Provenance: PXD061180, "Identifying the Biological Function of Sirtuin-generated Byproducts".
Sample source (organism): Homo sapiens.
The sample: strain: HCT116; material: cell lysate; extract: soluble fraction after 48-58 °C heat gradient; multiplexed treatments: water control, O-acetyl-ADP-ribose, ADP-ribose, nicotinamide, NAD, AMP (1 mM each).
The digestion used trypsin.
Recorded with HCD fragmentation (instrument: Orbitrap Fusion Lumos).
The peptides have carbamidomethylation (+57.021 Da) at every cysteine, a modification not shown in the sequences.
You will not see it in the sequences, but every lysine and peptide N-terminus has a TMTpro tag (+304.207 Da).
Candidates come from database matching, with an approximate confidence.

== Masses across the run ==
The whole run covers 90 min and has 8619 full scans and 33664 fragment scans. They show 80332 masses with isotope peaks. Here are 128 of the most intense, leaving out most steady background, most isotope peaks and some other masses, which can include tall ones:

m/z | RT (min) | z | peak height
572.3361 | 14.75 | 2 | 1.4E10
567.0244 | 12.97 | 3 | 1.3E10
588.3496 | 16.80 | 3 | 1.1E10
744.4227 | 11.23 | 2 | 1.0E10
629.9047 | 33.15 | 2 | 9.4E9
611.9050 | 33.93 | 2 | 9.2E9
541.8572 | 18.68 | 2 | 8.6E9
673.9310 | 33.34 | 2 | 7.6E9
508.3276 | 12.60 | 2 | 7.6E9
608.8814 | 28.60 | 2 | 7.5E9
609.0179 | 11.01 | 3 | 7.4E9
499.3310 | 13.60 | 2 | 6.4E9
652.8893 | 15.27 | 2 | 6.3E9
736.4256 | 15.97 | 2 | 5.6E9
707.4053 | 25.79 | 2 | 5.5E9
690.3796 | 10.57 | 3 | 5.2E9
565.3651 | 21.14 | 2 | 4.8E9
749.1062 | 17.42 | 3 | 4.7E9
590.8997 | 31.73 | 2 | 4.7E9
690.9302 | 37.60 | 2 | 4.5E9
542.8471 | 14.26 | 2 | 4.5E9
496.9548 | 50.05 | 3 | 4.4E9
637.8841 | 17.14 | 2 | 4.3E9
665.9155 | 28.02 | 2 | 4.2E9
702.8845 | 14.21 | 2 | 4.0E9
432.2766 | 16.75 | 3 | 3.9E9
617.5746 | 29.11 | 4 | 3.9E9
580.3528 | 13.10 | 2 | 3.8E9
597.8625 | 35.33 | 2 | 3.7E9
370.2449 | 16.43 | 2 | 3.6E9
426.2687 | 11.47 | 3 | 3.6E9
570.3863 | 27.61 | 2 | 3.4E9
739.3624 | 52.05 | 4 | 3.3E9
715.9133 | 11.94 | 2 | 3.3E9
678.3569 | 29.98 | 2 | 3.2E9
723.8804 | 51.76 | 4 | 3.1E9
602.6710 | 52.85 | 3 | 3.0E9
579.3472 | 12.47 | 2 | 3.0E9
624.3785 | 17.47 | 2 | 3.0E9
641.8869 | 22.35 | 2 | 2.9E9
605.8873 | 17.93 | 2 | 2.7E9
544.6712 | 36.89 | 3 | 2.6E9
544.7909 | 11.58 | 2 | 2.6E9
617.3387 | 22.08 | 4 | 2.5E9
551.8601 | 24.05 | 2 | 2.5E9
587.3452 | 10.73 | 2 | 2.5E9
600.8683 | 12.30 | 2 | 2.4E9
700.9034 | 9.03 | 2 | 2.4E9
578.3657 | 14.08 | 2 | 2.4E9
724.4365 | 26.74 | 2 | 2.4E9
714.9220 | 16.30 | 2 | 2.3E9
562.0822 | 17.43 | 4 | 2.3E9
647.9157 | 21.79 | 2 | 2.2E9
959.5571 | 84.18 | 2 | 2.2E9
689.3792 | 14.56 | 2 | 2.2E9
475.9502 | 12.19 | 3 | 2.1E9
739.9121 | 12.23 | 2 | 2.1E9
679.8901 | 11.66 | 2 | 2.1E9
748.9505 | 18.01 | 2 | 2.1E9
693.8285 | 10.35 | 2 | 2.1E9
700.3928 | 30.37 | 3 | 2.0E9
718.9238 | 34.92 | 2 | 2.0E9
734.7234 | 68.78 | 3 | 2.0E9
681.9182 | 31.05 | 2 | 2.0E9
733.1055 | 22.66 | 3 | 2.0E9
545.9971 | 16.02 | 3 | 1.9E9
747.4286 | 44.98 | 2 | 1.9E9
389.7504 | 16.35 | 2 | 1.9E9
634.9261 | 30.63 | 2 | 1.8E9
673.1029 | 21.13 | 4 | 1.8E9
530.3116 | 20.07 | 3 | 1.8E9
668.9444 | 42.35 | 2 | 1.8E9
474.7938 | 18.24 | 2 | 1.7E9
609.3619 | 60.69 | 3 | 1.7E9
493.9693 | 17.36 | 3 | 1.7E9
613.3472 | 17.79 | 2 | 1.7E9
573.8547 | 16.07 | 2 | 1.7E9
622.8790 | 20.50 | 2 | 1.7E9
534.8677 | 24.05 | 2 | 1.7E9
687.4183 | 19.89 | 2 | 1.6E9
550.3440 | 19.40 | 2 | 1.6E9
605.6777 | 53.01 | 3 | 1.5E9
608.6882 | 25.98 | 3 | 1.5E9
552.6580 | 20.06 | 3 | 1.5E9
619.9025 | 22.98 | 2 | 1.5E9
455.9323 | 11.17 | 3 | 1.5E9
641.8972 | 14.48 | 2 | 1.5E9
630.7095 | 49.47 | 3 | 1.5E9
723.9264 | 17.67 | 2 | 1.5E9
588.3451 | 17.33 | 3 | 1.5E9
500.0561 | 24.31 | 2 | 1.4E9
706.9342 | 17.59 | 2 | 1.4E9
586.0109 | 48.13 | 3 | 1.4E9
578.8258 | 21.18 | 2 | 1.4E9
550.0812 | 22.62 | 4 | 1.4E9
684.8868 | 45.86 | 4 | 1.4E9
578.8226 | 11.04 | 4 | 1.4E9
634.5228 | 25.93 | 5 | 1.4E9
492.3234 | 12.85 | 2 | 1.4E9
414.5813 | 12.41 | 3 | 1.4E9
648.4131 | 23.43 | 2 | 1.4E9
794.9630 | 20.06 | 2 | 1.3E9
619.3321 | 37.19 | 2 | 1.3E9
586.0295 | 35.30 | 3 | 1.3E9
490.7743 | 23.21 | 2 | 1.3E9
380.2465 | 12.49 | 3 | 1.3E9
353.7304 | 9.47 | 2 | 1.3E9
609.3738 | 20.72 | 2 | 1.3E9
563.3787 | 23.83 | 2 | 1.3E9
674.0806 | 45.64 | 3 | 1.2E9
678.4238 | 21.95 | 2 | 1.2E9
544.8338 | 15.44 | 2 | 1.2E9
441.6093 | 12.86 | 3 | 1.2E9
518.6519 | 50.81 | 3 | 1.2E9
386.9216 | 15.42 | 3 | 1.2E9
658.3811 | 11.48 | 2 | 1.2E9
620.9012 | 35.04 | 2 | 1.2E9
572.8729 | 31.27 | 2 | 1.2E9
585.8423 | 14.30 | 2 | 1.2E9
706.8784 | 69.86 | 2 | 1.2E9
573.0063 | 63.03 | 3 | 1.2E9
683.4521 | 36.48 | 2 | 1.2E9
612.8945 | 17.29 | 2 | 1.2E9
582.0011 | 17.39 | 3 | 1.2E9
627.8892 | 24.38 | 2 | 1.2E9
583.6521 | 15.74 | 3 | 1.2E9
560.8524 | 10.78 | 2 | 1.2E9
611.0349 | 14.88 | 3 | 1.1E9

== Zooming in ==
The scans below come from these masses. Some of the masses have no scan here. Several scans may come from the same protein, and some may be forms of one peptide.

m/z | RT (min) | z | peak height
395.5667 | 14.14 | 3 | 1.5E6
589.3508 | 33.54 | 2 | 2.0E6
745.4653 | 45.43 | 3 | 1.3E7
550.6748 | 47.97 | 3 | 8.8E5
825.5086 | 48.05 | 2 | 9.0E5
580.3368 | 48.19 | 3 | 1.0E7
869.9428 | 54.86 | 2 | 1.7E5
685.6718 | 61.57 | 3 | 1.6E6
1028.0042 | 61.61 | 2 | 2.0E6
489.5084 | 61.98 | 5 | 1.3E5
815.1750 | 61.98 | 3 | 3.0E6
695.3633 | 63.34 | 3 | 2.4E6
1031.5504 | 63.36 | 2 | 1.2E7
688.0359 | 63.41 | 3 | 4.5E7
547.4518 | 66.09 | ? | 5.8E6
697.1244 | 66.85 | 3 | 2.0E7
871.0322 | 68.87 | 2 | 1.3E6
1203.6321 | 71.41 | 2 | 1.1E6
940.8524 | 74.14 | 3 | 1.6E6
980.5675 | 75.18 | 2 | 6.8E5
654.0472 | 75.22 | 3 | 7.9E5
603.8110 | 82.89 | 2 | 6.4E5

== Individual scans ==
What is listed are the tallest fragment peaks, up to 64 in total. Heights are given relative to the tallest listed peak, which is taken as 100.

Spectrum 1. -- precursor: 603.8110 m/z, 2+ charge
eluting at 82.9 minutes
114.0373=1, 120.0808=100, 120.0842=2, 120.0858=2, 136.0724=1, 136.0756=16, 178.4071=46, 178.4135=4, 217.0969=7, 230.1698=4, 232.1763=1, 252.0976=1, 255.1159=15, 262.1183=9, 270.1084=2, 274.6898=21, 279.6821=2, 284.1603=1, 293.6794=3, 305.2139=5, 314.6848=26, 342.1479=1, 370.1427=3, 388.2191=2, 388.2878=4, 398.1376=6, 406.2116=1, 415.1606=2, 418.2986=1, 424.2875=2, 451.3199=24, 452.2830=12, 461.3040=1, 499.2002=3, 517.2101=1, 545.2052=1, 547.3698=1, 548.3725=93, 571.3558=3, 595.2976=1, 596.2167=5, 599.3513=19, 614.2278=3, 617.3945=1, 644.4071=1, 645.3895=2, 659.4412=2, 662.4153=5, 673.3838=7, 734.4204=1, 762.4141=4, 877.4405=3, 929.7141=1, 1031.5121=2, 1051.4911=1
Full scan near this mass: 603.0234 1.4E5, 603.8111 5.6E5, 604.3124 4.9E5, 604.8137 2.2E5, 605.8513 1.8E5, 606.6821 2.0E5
Proposed sequence: no confident match

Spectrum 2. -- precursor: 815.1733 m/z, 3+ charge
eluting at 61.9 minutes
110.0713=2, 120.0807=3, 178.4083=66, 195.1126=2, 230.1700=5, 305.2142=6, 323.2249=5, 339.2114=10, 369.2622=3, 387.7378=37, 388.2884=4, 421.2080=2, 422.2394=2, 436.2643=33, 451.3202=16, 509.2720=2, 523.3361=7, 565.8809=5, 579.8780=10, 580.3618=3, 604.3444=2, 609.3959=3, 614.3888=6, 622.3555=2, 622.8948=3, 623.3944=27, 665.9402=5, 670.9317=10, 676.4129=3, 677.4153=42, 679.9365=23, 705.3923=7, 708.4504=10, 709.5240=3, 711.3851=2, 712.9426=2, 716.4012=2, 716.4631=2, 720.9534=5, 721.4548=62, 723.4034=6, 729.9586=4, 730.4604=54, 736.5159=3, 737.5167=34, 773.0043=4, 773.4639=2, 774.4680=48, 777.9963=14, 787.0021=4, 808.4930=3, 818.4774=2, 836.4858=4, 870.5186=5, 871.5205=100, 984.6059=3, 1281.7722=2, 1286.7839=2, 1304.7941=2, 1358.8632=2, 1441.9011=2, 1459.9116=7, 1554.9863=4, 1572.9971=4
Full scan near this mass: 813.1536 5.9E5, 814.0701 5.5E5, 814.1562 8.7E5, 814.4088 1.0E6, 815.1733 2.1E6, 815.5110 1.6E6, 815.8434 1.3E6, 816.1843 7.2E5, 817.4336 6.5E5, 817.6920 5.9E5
Proposed sequence: KPPNLSITIPPPEK, probability 0.99
Source protein: Inactive rhomboid protein 2 (RHBDF2, Q6PJF5)
Ions assigned:
871.5205	y5
721.4548	b8-H2O²⁺
730.4604	b8²⁺
774.4680	y4
677.4153	y3
387.7378	y4²⁺
737.5167	b1
436.2643	y5²⁺
623.3944	b6²⁺
679.9365	b7²⁺
451.3202	y1
777.9963	b9-H2O²⁺
670.9317	b7-H2O²⁺
339.2114	y3²⁺
579.8780	b5²⁺
1459.9116	b8
523.3361	b4²⁺
614.3888	b6-H2O²⁺
305.2142	cleaved tag
787.0021	b9²⁺
1572.9971	b9
1554.9863	b9-H2O
369.2622	b1²⁺
580.3618	y2
709.5240	a1
984.6059	y6
1358.8632	b7
422.2394	internal-PPNL
195.1126	internal-PP
1441.9011	b8-H2O
421.2080	internal-PPPE
509.2720	internal-PPNLS
622.3555	internal-PPNLSI

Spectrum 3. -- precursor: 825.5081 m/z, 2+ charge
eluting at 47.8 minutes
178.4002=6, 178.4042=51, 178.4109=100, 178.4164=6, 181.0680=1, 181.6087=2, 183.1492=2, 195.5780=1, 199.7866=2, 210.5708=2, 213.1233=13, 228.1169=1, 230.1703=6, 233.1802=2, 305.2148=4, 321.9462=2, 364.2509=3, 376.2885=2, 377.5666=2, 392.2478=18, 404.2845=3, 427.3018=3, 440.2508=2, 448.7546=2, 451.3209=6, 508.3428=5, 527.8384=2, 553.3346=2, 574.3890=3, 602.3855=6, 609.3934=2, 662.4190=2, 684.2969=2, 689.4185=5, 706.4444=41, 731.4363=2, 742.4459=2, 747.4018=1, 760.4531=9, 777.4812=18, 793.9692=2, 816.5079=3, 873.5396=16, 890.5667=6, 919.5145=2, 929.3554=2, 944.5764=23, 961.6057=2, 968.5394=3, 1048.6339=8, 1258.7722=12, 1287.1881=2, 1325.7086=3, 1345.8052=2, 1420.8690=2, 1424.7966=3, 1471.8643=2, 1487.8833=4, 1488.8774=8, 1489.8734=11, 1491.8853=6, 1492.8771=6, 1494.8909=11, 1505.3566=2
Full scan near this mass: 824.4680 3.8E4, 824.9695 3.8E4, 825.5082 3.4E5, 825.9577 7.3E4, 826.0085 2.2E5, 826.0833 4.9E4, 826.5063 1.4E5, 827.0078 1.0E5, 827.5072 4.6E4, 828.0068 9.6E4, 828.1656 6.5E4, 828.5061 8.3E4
Proposed sequence: SPISALAPTGK, probability 0.99
Source protein: Vesicle-associated membrane protein-associated protein B/C (VAPB, O95292)
Ions assigned:
706.4444	y4
944.5764	b7
777.4812	y5
392.2478	b1
873.5396	b6
1258.7722	y10
760.4531	b5
1048.6339	y8
602.3855	b3
451.3209	y1
890.5667	y6
689.4185	b4
508.3428	y2
305.2148	cleaved tag
574.3890	a3
364.2509	a1
816.5079	precursor-H2O²⁺
961.6057	y7
553.3346	internal-PISALA
742.4459	b5-H2O
609.3934	y3

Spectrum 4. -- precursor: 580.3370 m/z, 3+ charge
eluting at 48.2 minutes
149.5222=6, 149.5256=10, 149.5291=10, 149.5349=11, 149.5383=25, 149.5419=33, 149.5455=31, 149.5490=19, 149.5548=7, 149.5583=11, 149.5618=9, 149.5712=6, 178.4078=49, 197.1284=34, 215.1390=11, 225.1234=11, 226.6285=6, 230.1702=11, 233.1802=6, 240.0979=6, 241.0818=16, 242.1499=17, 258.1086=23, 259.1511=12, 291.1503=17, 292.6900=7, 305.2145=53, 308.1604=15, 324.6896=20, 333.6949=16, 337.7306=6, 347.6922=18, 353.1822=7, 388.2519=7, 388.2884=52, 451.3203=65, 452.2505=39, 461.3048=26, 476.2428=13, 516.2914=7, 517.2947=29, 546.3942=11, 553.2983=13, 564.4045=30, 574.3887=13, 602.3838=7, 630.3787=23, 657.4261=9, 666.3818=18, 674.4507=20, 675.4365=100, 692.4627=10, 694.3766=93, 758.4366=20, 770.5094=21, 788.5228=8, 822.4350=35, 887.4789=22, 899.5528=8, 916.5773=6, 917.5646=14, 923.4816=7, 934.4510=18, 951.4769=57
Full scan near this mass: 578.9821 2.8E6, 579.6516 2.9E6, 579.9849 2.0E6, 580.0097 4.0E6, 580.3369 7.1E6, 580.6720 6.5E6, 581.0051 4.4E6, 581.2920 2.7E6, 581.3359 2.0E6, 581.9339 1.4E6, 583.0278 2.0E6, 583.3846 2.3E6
Proposed sequence: M[Oxidation]ELQEIQ[Ammonia-loss]LK, probability 0.35; M[Oxidation]EIQEIQ[Ammonia-loss]LK, probability 0.35
I/L variants: identical fragment masses.
Source protein: Isoform 2 of Tropomyosin alpha-3 chain (TPM3, P06753-2) (or a close relative), if the peptide is right
Ions assigned, assuming the first:
675.4365	y3
694.3766	b3
451.3203	y1
951.4769	b5
305.2145	cleaved tag
452.2505	b1
822.4350	b4
564.4045	y2
517.2947	b2-CH4SO
630.3787	b3-CH4SO
887.4789	b5-CH4SO
770.5094	y4-H2O
758.4366	b4-CH4SO
934.4510	b5-NH3
666.3818	a3
917.5646	y5
553.2983	a2
546.3942	y2-H2O
657.4261	y3-H2O
899.5528	y5-H2O
788.5228	y4
923.4816	a5

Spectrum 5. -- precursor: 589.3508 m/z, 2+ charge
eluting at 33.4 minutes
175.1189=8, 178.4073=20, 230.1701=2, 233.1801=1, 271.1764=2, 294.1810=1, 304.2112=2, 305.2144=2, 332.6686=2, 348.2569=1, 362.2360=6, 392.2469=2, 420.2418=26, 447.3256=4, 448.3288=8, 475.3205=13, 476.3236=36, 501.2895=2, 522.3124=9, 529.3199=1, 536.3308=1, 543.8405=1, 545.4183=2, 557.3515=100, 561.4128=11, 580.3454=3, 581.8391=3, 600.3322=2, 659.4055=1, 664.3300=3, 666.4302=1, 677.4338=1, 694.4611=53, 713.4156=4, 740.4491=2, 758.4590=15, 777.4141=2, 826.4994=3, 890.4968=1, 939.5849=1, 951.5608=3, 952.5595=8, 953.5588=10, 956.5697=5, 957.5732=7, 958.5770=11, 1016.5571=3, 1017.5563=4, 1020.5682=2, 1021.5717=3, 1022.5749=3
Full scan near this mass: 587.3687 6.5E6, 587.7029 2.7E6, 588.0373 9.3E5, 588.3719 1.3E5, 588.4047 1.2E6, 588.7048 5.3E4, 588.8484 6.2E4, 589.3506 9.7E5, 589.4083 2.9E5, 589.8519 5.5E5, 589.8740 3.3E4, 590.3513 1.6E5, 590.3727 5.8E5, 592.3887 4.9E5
Proposed sequence: DPM[Oxidation]LILR, probability 0.99
Source protein: Single Ig IL-1-related receptor (SIGIRR, Q6IA17)
Ions assigned:
557.3515	precursor-CH4SO²⁺
694.4611	y6-CH4SO
420.2418	b1
758.4590	y6
175.1189	y1
713.4156	b4-CH4SO
826.4994	b5-CH4SO
580.3454	precursor-H2O²⁺
664.3300	b3
777.4141	b4
392.2469	a1
271.1764	y2-NH3
305.2144	cleaved tag
600.3322	b3-CH4SO
890.4968	b5
939.5849	b6-CH4SO

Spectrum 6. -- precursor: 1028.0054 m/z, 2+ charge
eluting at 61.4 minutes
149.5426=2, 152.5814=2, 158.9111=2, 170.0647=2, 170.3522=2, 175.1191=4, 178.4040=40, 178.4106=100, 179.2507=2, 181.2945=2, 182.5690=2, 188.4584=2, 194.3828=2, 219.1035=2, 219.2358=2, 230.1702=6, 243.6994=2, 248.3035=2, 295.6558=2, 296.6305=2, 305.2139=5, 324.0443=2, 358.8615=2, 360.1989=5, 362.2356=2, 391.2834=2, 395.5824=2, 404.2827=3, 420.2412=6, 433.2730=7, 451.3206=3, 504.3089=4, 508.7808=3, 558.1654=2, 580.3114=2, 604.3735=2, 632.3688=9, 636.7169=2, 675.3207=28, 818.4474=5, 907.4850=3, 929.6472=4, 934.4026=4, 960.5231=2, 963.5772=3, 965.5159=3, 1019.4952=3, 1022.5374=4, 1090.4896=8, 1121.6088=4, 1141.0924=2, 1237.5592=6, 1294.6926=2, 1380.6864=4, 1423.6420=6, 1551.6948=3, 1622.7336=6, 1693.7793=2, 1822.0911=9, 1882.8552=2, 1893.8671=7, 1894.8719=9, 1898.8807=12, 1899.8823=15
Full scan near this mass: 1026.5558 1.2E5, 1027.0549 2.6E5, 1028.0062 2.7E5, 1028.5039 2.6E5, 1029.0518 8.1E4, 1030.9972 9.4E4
Proposed sequence: GAAQWFGVSGDWEGQR, probability 0.99
Source protein: Inactive rhomboid protein 2 (RHBDF2, Q6PJF5)
Ions assigned:
675.3207	y5
632.3688	b4
1090.4896	y10
433.2730	b2
1423.6420	y12
1622.7336	y14
1237.5592	y11
360.1989	y3
305.2139	cleaved tag
818.4474	b5
1380.6864	b11
175.1191	y1
934.4026	y8
1022.5374	b7
504.3089	b3
1121.6088	b8
965.5159	b6
1551.6948	y13
1019.4952	precursor-NH3²⁺
362.2356	b1
1693.7793	y15
604.3735	a4

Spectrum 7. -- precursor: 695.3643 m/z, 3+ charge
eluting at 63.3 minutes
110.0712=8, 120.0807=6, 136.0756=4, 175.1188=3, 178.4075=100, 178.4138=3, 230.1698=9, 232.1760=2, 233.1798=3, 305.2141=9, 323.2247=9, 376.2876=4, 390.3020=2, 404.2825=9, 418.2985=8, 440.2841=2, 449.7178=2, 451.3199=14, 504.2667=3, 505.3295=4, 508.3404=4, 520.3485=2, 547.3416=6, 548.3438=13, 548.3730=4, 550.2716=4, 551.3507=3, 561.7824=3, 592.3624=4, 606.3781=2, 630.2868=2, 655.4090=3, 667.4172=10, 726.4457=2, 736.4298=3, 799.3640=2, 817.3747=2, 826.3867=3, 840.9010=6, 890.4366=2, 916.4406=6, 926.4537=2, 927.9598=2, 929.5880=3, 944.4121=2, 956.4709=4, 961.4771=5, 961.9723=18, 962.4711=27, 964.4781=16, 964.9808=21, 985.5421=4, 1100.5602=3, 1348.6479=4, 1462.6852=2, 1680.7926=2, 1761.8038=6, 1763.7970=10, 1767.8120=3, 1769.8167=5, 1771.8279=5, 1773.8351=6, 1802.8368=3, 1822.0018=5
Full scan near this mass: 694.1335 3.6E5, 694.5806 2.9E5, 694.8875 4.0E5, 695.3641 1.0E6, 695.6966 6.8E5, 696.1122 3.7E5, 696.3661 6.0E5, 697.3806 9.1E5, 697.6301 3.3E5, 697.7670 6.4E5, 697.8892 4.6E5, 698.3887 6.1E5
Proposed sequence: VFANPEDCVAFGK with a sodium ion in place of a proton (+21.982 Da); the site is not settled, probability 0.90
Source protein: Microsomal glutathione S-transferase 1 (MGST1, P10620)
Ions assigned:
451.3199	y1
305.2141	cleaved tag
404.2825	b1
120.0807	F immonium
840.9010	y12²⁺
1348.6479	y9
508.3404	y2
985.5421	y6
376.2876	a1
551.3507	b2
736.4298	b4
655.4090	y3
726.4457	y4
1680.7926	y12
1462.6852	y10

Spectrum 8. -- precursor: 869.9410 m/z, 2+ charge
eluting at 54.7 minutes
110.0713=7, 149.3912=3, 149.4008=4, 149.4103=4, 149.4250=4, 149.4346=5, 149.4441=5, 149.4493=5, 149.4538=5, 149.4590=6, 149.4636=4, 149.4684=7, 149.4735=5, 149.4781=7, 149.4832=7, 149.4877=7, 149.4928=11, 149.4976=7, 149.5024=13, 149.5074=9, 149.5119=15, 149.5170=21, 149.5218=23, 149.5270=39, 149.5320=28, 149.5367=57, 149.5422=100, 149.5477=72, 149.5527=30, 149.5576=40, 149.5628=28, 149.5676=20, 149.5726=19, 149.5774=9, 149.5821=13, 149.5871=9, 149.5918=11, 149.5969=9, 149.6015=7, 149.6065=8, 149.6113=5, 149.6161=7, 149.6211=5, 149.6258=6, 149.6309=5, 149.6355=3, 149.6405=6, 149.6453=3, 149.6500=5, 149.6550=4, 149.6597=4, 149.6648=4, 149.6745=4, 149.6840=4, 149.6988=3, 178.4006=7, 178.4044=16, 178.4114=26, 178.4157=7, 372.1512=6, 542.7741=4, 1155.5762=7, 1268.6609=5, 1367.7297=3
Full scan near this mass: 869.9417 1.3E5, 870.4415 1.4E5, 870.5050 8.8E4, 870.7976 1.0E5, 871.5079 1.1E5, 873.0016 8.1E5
Proposed sequence: unassigned

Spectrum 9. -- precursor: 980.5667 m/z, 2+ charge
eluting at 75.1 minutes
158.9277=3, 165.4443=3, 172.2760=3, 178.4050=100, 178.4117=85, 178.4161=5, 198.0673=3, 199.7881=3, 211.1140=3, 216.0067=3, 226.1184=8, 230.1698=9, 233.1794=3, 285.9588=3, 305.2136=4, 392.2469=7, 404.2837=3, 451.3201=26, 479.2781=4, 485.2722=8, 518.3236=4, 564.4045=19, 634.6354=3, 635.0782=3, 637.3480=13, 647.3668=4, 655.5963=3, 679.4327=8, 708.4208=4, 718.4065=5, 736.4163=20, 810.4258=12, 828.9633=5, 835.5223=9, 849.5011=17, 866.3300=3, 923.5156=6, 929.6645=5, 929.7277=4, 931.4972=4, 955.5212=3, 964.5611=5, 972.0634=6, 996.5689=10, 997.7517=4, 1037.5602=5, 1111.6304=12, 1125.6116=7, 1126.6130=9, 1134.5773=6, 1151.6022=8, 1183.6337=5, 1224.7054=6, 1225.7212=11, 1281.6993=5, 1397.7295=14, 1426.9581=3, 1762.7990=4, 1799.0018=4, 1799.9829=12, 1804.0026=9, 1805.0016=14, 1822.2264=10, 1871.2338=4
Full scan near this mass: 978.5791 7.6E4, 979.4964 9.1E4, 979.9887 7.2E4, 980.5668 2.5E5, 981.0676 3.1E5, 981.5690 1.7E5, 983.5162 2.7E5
Proposed sequence: SSASVIFEGVDIK, probability 0.99
Source protein: Sterol-4-alpha-carboxylate 3-dehydrogenase, decarboxylating (NSDHL, Q15738)
Ions assigned:
451.3201	y1
736.4163	b5
564.4045	y2
849.5011	b6
637.3480	b4
1111.6304	y7
996.5689	b7
835.5223	y5
1126.6130	b8 iso1
679.4327	y3
1125.6116	b8
392.2469	b1
1224.7054	y8
718.4065	b5-H2O
964.5611	y6
1281.6993	b10
708.4208	a5
305.2136	cleaved tag
479.2781	b2

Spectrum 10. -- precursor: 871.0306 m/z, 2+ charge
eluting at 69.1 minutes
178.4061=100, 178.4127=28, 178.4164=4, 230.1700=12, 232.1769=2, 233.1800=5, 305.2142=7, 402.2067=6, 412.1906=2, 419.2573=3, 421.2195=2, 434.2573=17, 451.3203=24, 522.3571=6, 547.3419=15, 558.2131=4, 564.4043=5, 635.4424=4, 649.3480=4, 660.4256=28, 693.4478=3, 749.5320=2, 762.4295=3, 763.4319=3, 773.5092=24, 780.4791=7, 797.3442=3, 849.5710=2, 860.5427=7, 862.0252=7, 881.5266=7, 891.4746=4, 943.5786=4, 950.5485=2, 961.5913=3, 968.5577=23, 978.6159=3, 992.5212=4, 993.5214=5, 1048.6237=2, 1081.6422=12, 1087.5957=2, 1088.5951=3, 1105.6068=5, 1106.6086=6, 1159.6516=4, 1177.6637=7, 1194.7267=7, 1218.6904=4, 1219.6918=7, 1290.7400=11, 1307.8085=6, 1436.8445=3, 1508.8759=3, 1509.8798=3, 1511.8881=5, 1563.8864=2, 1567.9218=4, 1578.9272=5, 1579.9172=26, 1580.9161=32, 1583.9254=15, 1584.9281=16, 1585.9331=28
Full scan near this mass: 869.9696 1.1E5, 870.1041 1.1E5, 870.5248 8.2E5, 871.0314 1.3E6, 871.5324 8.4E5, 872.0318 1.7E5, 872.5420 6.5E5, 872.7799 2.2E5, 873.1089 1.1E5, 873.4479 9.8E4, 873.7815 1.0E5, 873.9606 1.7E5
Proposed sequence: ELLISTSELK, probability 0.99
Source protein: All trans-polyprenyl-diphosphate synthase PDSS1 (PDSS1, Q5T2R2)
Ions assigned:
660.4256	b3
773.5092	b4
451.3203	y1
968.5577	y6
434.2573	b1
547.3419	b2
1081.6422	y7
1290.7400	b9
1194.7267	y8
1177.6637	b8
780.4791	y4
305.2142	cleaved tag
862.0252	precursor-H2O²⁺
860.5427	b5
881.5266	y5
1307.8085	y9
564.4043	y2
1159.6516	b8-H2O
943.5786	b6-H2O
693.4478	y3
961.5913	b6
1048.6237	b7
950.5485	y6-H2O

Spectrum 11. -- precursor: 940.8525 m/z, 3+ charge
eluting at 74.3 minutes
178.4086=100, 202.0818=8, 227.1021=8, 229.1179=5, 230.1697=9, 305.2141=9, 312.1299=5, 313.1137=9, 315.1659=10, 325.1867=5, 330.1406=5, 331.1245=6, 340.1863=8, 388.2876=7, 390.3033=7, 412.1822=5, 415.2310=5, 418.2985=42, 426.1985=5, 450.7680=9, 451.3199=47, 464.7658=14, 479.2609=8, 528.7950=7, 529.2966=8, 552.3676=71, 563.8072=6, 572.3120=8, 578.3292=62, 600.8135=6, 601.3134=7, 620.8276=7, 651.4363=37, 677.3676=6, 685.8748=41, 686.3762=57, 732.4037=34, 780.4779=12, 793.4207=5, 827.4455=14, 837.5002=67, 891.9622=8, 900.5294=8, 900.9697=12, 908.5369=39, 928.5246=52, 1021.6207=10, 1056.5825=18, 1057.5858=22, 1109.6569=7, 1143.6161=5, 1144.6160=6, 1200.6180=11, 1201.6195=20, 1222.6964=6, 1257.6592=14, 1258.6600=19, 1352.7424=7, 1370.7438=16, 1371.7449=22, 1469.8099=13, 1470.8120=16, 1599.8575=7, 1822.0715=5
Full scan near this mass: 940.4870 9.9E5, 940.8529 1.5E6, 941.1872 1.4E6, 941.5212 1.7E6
Proposed sequence: ICPGPVQSNIVENSLAGEVTK, probability 0.99
Source protein: Dehydrogenase/reductase SDR family member 7 (DHRS7, Q9Y394)
Ions assigned:
552.3676	y2
837.5002	y5
578.3292	b2
928.5246	b6
451.3199	y1
418.2985	b1
908.5369	y6
651.4363	y3
732.4037	b4
1371.7449	b10 iso1
1057.5858	b7 iso1
1258.6600	b9 iso1
1056.5825	b7
1370.7438	b10
1470.8120	b11 iso1
1257.6592	b9
1469.8099	b11
780.4779	y4
1021.6207	y7
315.1659	internal-VQS
313.1137	internal-ENS-H2O
305.2141	cleaved tag
900.5294	a6
202.0818	internal-SN
479.2609	internal-PGPVQ
390.3033	a1
1352.7424	b10-H2O
331.1245	internal-ENS
1222.6964	y9
1144.6160	b8 iso1
312.1299	internal-QSN-H2O
325.1867	internal-PVQ
229.1179	internal-VE
330.1406	internal-QSN
1143.6161	b8

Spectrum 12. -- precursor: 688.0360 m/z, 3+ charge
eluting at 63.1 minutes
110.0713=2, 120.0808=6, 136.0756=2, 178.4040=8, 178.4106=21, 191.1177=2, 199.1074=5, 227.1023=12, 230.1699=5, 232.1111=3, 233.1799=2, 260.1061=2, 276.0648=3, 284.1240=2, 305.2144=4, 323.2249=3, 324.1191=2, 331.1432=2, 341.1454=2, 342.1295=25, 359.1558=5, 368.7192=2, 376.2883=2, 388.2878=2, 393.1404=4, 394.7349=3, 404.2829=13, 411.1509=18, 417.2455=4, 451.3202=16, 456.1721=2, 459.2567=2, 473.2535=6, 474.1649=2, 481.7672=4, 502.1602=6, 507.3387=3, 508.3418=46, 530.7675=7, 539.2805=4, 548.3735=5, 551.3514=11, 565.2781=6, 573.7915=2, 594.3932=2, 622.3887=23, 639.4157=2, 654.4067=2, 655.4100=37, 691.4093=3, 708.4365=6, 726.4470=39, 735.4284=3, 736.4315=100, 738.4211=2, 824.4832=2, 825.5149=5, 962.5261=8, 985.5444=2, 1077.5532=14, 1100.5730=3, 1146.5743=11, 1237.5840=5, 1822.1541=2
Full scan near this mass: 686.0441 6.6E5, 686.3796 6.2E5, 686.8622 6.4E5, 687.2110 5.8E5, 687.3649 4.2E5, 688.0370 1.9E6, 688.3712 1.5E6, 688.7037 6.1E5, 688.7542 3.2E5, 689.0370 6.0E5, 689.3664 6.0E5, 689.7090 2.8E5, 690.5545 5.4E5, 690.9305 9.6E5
Compared with scan 7, the neutral mass is about 21.98 Da lighter. The peaks in common include scan 7's b1, b2, b4, y1, y2, y3, y4 and y6.
Proposed sequence: VFANPEDCVAFGK, probability 0.99
Source protein: Microsomal glutathione S-transferase 1 (MGST1, P10620)
Ions assigned:
736.4315	b4
508.3418	y2
726.4470	y4
655.4100	y3
342.1295	internal-PED
622.3887	b3
451.3202	y1
1077.5532	b7
404.2829	b1
227.1023	internal-PE
551.3514	b2
962.5261	b6
708.4365	y4-H2O
120.0808	F immonium
502.1602	internal-PEDC
1237.5840	b8
199.1074	internal-PE-CO
825.5149	y5
305.2144	cleaved tag
232.1111	internal-CV-CO
1100.5730	y7
276.0648	internal-DC
341.1454	internal-NPE
324.1191	internal-PED-H2O
376.2883	a1
260.1061	internal-CV
594.3932	a3
331.1432	internal-CVA
985.5444	y6
456.1721	internal-NPED

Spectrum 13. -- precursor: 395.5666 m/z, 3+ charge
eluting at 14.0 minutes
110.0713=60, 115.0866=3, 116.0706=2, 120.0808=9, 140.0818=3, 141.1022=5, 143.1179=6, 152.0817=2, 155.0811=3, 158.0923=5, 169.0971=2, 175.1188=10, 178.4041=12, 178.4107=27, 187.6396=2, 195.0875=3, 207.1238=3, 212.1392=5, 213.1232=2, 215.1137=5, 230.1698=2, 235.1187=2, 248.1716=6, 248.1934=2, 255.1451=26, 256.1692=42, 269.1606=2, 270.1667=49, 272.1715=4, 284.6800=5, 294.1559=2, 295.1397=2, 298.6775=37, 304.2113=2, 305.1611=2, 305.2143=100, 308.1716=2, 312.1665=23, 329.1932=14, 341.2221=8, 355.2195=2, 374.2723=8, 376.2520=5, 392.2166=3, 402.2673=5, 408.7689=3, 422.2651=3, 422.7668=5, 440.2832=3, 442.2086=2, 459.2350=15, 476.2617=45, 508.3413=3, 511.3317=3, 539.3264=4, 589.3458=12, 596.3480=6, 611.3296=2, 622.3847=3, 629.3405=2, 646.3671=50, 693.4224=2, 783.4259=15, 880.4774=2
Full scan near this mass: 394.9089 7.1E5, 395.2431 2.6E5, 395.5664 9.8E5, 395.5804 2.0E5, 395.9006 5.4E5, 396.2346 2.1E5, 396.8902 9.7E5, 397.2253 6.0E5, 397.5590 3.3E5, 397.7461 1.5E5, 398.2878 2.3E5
Proposed sequence: PHGIFGPR, probability 0.99
Source protein: Sterol-4-alpha-carboxylate 3-dehydrogenase, decarboxylating (NSDHL, Q15738)
Ions assigned:
305.2143	cleaved tag
110.0713	H immonium
646.3671	y6
270.1667	b2²⁺
476.2617	y4
298.6775	b3²⁺
255.1451	y2-NH3
312.1665	y3-NH3
459.2350	y4-NH3
783.4259	y7
329.1932	y3
589.3458	y5
175.1188	y1
120.0808	F immonium
374.2723	a1
596.3480	b3
402.2673	b1
158.0923	y1-NH3
539.3264	b2
272.1715	y2
511.3317	a2
392.2166	y7²⁺
155.0811	internal-GP
195.0875	internal-HG
355.2195	b4²⁺
308.1716	internal-HGI
629.3405	y6-NH3

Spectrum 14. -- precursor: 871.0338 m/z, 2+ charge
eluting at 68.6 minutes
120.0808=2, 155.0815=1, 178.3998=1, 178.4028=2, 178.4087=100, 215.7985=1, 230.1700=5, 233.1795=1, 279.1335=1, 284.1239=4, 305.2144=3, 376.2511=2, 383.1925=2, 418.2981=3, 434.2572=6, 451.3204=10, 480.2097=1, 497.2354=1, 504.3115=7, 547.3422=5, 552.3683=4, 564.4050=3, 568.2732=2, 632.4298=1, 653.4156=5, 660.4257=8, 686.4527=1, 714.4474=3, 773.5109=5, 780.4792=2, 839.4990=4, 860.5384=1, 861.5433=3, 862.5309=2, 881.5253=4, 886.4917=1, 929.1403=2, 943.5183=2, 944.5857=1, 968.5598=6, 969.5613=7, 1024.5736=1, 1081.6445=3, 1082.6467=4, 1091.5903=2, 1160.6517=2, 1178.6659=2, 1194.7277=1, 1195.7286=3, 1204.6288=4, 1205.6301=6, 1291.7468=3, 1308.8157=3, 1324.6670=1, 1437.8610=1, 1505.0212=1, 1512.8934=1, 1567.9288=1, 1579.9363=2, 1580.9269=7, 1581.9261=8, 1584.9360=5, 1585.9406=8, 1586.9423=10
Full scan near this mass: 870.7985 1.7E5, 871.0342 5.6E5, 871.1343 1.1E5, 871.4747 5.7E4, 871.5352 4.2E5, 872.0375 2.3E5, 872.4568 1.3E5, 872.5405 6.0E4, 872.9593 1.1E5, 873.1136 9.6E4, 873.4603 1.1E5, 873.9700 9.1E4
The same precursor as scan 10 and at about the same time. Shared peaks include that scan's b5, y1, y2, y4, y5, y6, y7 and y8.
Proposed sequence: ELLISTSELK, probability 0.99
Source protein: All trans-polyprenyl-diphosphate synthase PDSS1 (PDSS1, Q5T2R2)
Ions assigned:
451.3204	y1
660.4257	b3
969.5613	y6 iso1
968.5598	y6
434.2572	b1
547.3422	b2
773.5109	b4
881.5253	y5
305.2144	cleaved tag
1081.6445	y7
564.4050	y2
780.4792	y4
1194.7277	y8
632.4298	a3
860.5384	b5

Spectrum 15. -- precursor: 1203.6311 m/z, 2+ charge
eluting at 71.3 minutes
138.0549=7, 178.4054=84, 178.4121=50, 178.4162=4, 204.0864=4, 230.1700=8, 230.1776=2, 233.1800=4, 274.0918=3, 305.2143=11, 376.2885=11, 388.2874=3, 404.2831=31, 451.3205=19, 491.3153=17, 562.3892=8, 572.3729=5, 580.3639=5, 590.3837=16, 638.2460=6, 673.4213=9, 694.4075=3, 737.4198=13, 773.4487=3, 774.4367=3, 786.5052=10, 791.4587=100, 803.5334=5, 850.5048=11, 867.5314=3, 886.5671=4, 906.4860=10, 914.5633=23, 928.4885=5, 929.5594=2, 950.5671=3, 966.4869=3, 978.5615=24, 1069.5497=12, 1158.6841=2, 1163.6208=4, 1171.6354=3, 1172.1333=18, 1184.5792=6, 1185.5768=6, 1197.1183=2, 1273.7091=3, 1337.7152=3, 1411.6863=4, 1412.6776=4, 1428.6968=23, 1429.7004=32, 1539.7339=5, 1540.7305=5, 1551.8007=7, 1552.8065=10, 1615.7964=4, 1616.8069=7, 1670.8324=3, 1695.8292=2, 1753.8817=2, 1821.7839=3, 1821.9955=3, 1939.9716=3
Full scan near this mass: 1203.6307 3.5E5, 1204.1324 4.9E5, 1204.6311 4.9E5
Proposed sequence: VSVM[Oxidation]LQPFDYDPNEK, probability 0.99
Source protein: Vesicle-associated membrane protein-associated protein B/C (VAPB, O95292) (or a close relative)
Ions assigned:
791.4587	y4
1429.7004	y9 iso1
404.2831	b1
978.5615	b6
914.5633	b6-CH4SO
1428.6968	y9
451.3205	y1
491.3153	b2
590.3837	b3
737.4198	b4
1069.5497	y6
376.2885	a1
305.2143	cleaved tag
850.5048	b5
1552.8065	b11-CH4SO iso1
786.5052	b5-CH4SO
906.4860	y5
673.4213	b4-CH4SO
562.3892	a3
1616.8069	b11 iso1
1551.8007	b11-CH4SO
1185.5768	y7 iso1
638.2460	internal-PFDYD
1184.5792	y7
572.3729	b3-H2O
1540.7305	y10-NH3 iso1
580.3639	y2
1539.7339	y10-NH3
1615.7964	b11
1273.7091	b9-CH4SO
1337.7152	b9
950.5671	a6
774.4367	y4-NH3
773.4487	y4-H2O
1171.6354	precursor-CH4SO²⁺
694.4075	y3
1158.6841	b8-CH4SO
1695.8292	b12-NH3

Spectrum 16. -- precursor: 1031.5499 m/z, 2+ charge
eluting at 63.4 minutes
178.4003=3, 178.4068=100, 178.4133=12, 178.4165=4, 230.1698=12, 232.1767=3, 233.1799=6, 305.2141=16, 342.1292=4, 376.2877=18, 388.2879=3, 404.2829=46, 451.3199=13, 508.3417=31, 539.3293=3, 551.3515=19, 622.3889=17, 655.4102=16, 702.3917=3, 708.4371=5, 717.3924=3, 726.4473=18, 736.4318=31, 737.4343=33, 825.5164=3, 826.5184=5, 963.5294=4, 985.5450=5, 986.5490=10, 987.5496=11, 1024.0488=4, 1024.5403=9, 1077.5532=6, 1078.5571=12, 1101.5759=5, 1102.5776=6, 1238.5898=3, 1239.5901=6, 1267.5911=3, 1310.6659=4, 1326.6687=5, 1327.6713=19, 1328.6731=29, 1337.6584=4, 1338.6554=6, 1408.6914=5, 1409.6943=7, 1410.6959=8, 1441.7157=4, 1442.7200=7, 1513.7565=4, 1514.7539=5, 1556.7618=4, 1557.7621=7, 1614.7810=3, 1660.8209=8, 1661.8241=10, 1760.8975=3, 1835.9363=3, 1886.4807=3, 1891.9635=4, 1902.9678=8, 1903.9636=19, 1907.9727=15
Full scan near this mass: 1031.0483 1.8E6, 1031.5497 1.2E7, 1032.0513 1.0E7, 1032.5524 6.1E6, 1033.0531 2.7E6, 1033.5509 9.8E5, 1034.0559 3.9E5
Same neutral mass as scan 12, at another charge and at about the same time. Shared peaks include scan 12's b4, b7, y1, y2, y3, y4, y5 and y6.
Proposed sequence: VFANPEDCVAFGK, probability 0.99
Source protein: Microsomal glutathione S-transferase 1 (MGST1, P10620)
Ions assigned:
404.2829	b1
736.4318	b4
508.3417	y2
551.3515	b2
376.2877	a1
726.4473	y4
622.3889	b3
305.2141	cleaved tag
655.4102	y3
451.3199	y1
1077.5532	b7
708.4371	y4-H2O
985.5450	y6
1326.6687	y9
342.1292	internal-PED
825.5164	y5

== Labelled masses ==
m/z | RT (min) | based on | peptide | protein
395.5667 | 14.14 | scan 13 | PHGIFGPR | NSDHL
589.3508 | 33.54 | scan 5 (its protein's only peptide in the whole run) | DPM[Oxidation]LILR | SIGIRR (rests on one peptide)
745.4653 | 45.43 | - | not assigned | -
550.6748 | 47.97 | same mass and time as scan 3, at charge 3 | SPISALAPTGK | VAPB
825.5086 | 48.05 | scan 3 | SPISALAPTGK | VAPB
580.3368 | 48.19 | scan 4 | M[Oxidation]ELQEIQ[Ammonia-loss]LK (only a guess) | TPM3 (or a close relative), if the peptide is right
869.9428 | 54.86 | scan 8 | not assigned | -
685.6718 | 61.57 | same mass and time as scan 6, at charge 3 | GAAQWFGVSGDWEGQR | RHBDF2
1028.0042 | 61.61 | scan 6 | GAAQWFGVSGDWEGQR | RHBDF2
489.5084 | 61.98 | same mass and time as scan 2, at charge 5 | KPPNLSITIPPPEK | RHBDF2
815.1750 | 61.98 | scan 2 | KPPNLSITIPPPEK | RHBDF2
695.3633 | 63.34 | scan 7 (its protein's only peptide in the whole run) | VFANPEDCVAFGK, carrying a sodium ion in place of a proton (+21.982 Da) at an undetermined site | MGST1 (rests on one peptide)
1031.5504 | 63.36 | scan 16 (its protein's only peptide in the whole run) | VFANPEDCVAFGK | MGST1 (rests on one peptide)
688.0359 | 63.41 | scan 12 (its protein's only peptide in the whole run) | VFANPEDCVAFGK | MGST1 (rests on one peptide)
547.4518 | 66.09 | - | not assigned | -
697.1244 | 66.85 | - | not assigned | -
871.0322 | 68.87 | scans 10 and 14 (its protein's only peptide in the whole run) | ELLISTSELK | PDSS1 (rests on one peptide)
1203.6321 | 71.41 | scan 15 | VSVM[Oxidation]LQPFDYDPNEK | VAPB (or a close relative)
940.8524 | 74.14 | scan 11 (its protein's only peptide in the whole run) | ICPGPVQSNIVENSLAGEVTK | DHRS7 (rests on one peptide)
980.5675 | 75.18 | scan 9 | SSASVIFEGVDIK | NSDHL
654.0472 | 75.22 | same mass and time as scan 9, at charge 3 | SSASVIFEGVDIK | NSDHL
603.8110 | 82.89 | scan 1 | not assigned | -

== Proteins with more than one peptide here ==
- Scans 2 and 6: 2 peptides of Inactive rhomboid protein 2 (RHBDF2, Q6PJF5). These scans cover residues 23-36 and 121-136 of its 856 residues.
- Scans 3 and 15: 2 peptides of Vesicle-associated membrane protein-associated protein B/C (VAPB, O95292). These scans cover residues 69-83 and 206-216 of its 243 residues. 1 of the peptides could also come from a close relative.
- Scans 9 and 13: 2 peptides of Sterol-4-alpha-carboxylate 3-dehydrogenase, decarboxylating (NSDHL, Q15738). These scans cover residues 144-156 and 200-207 of its 373 residues.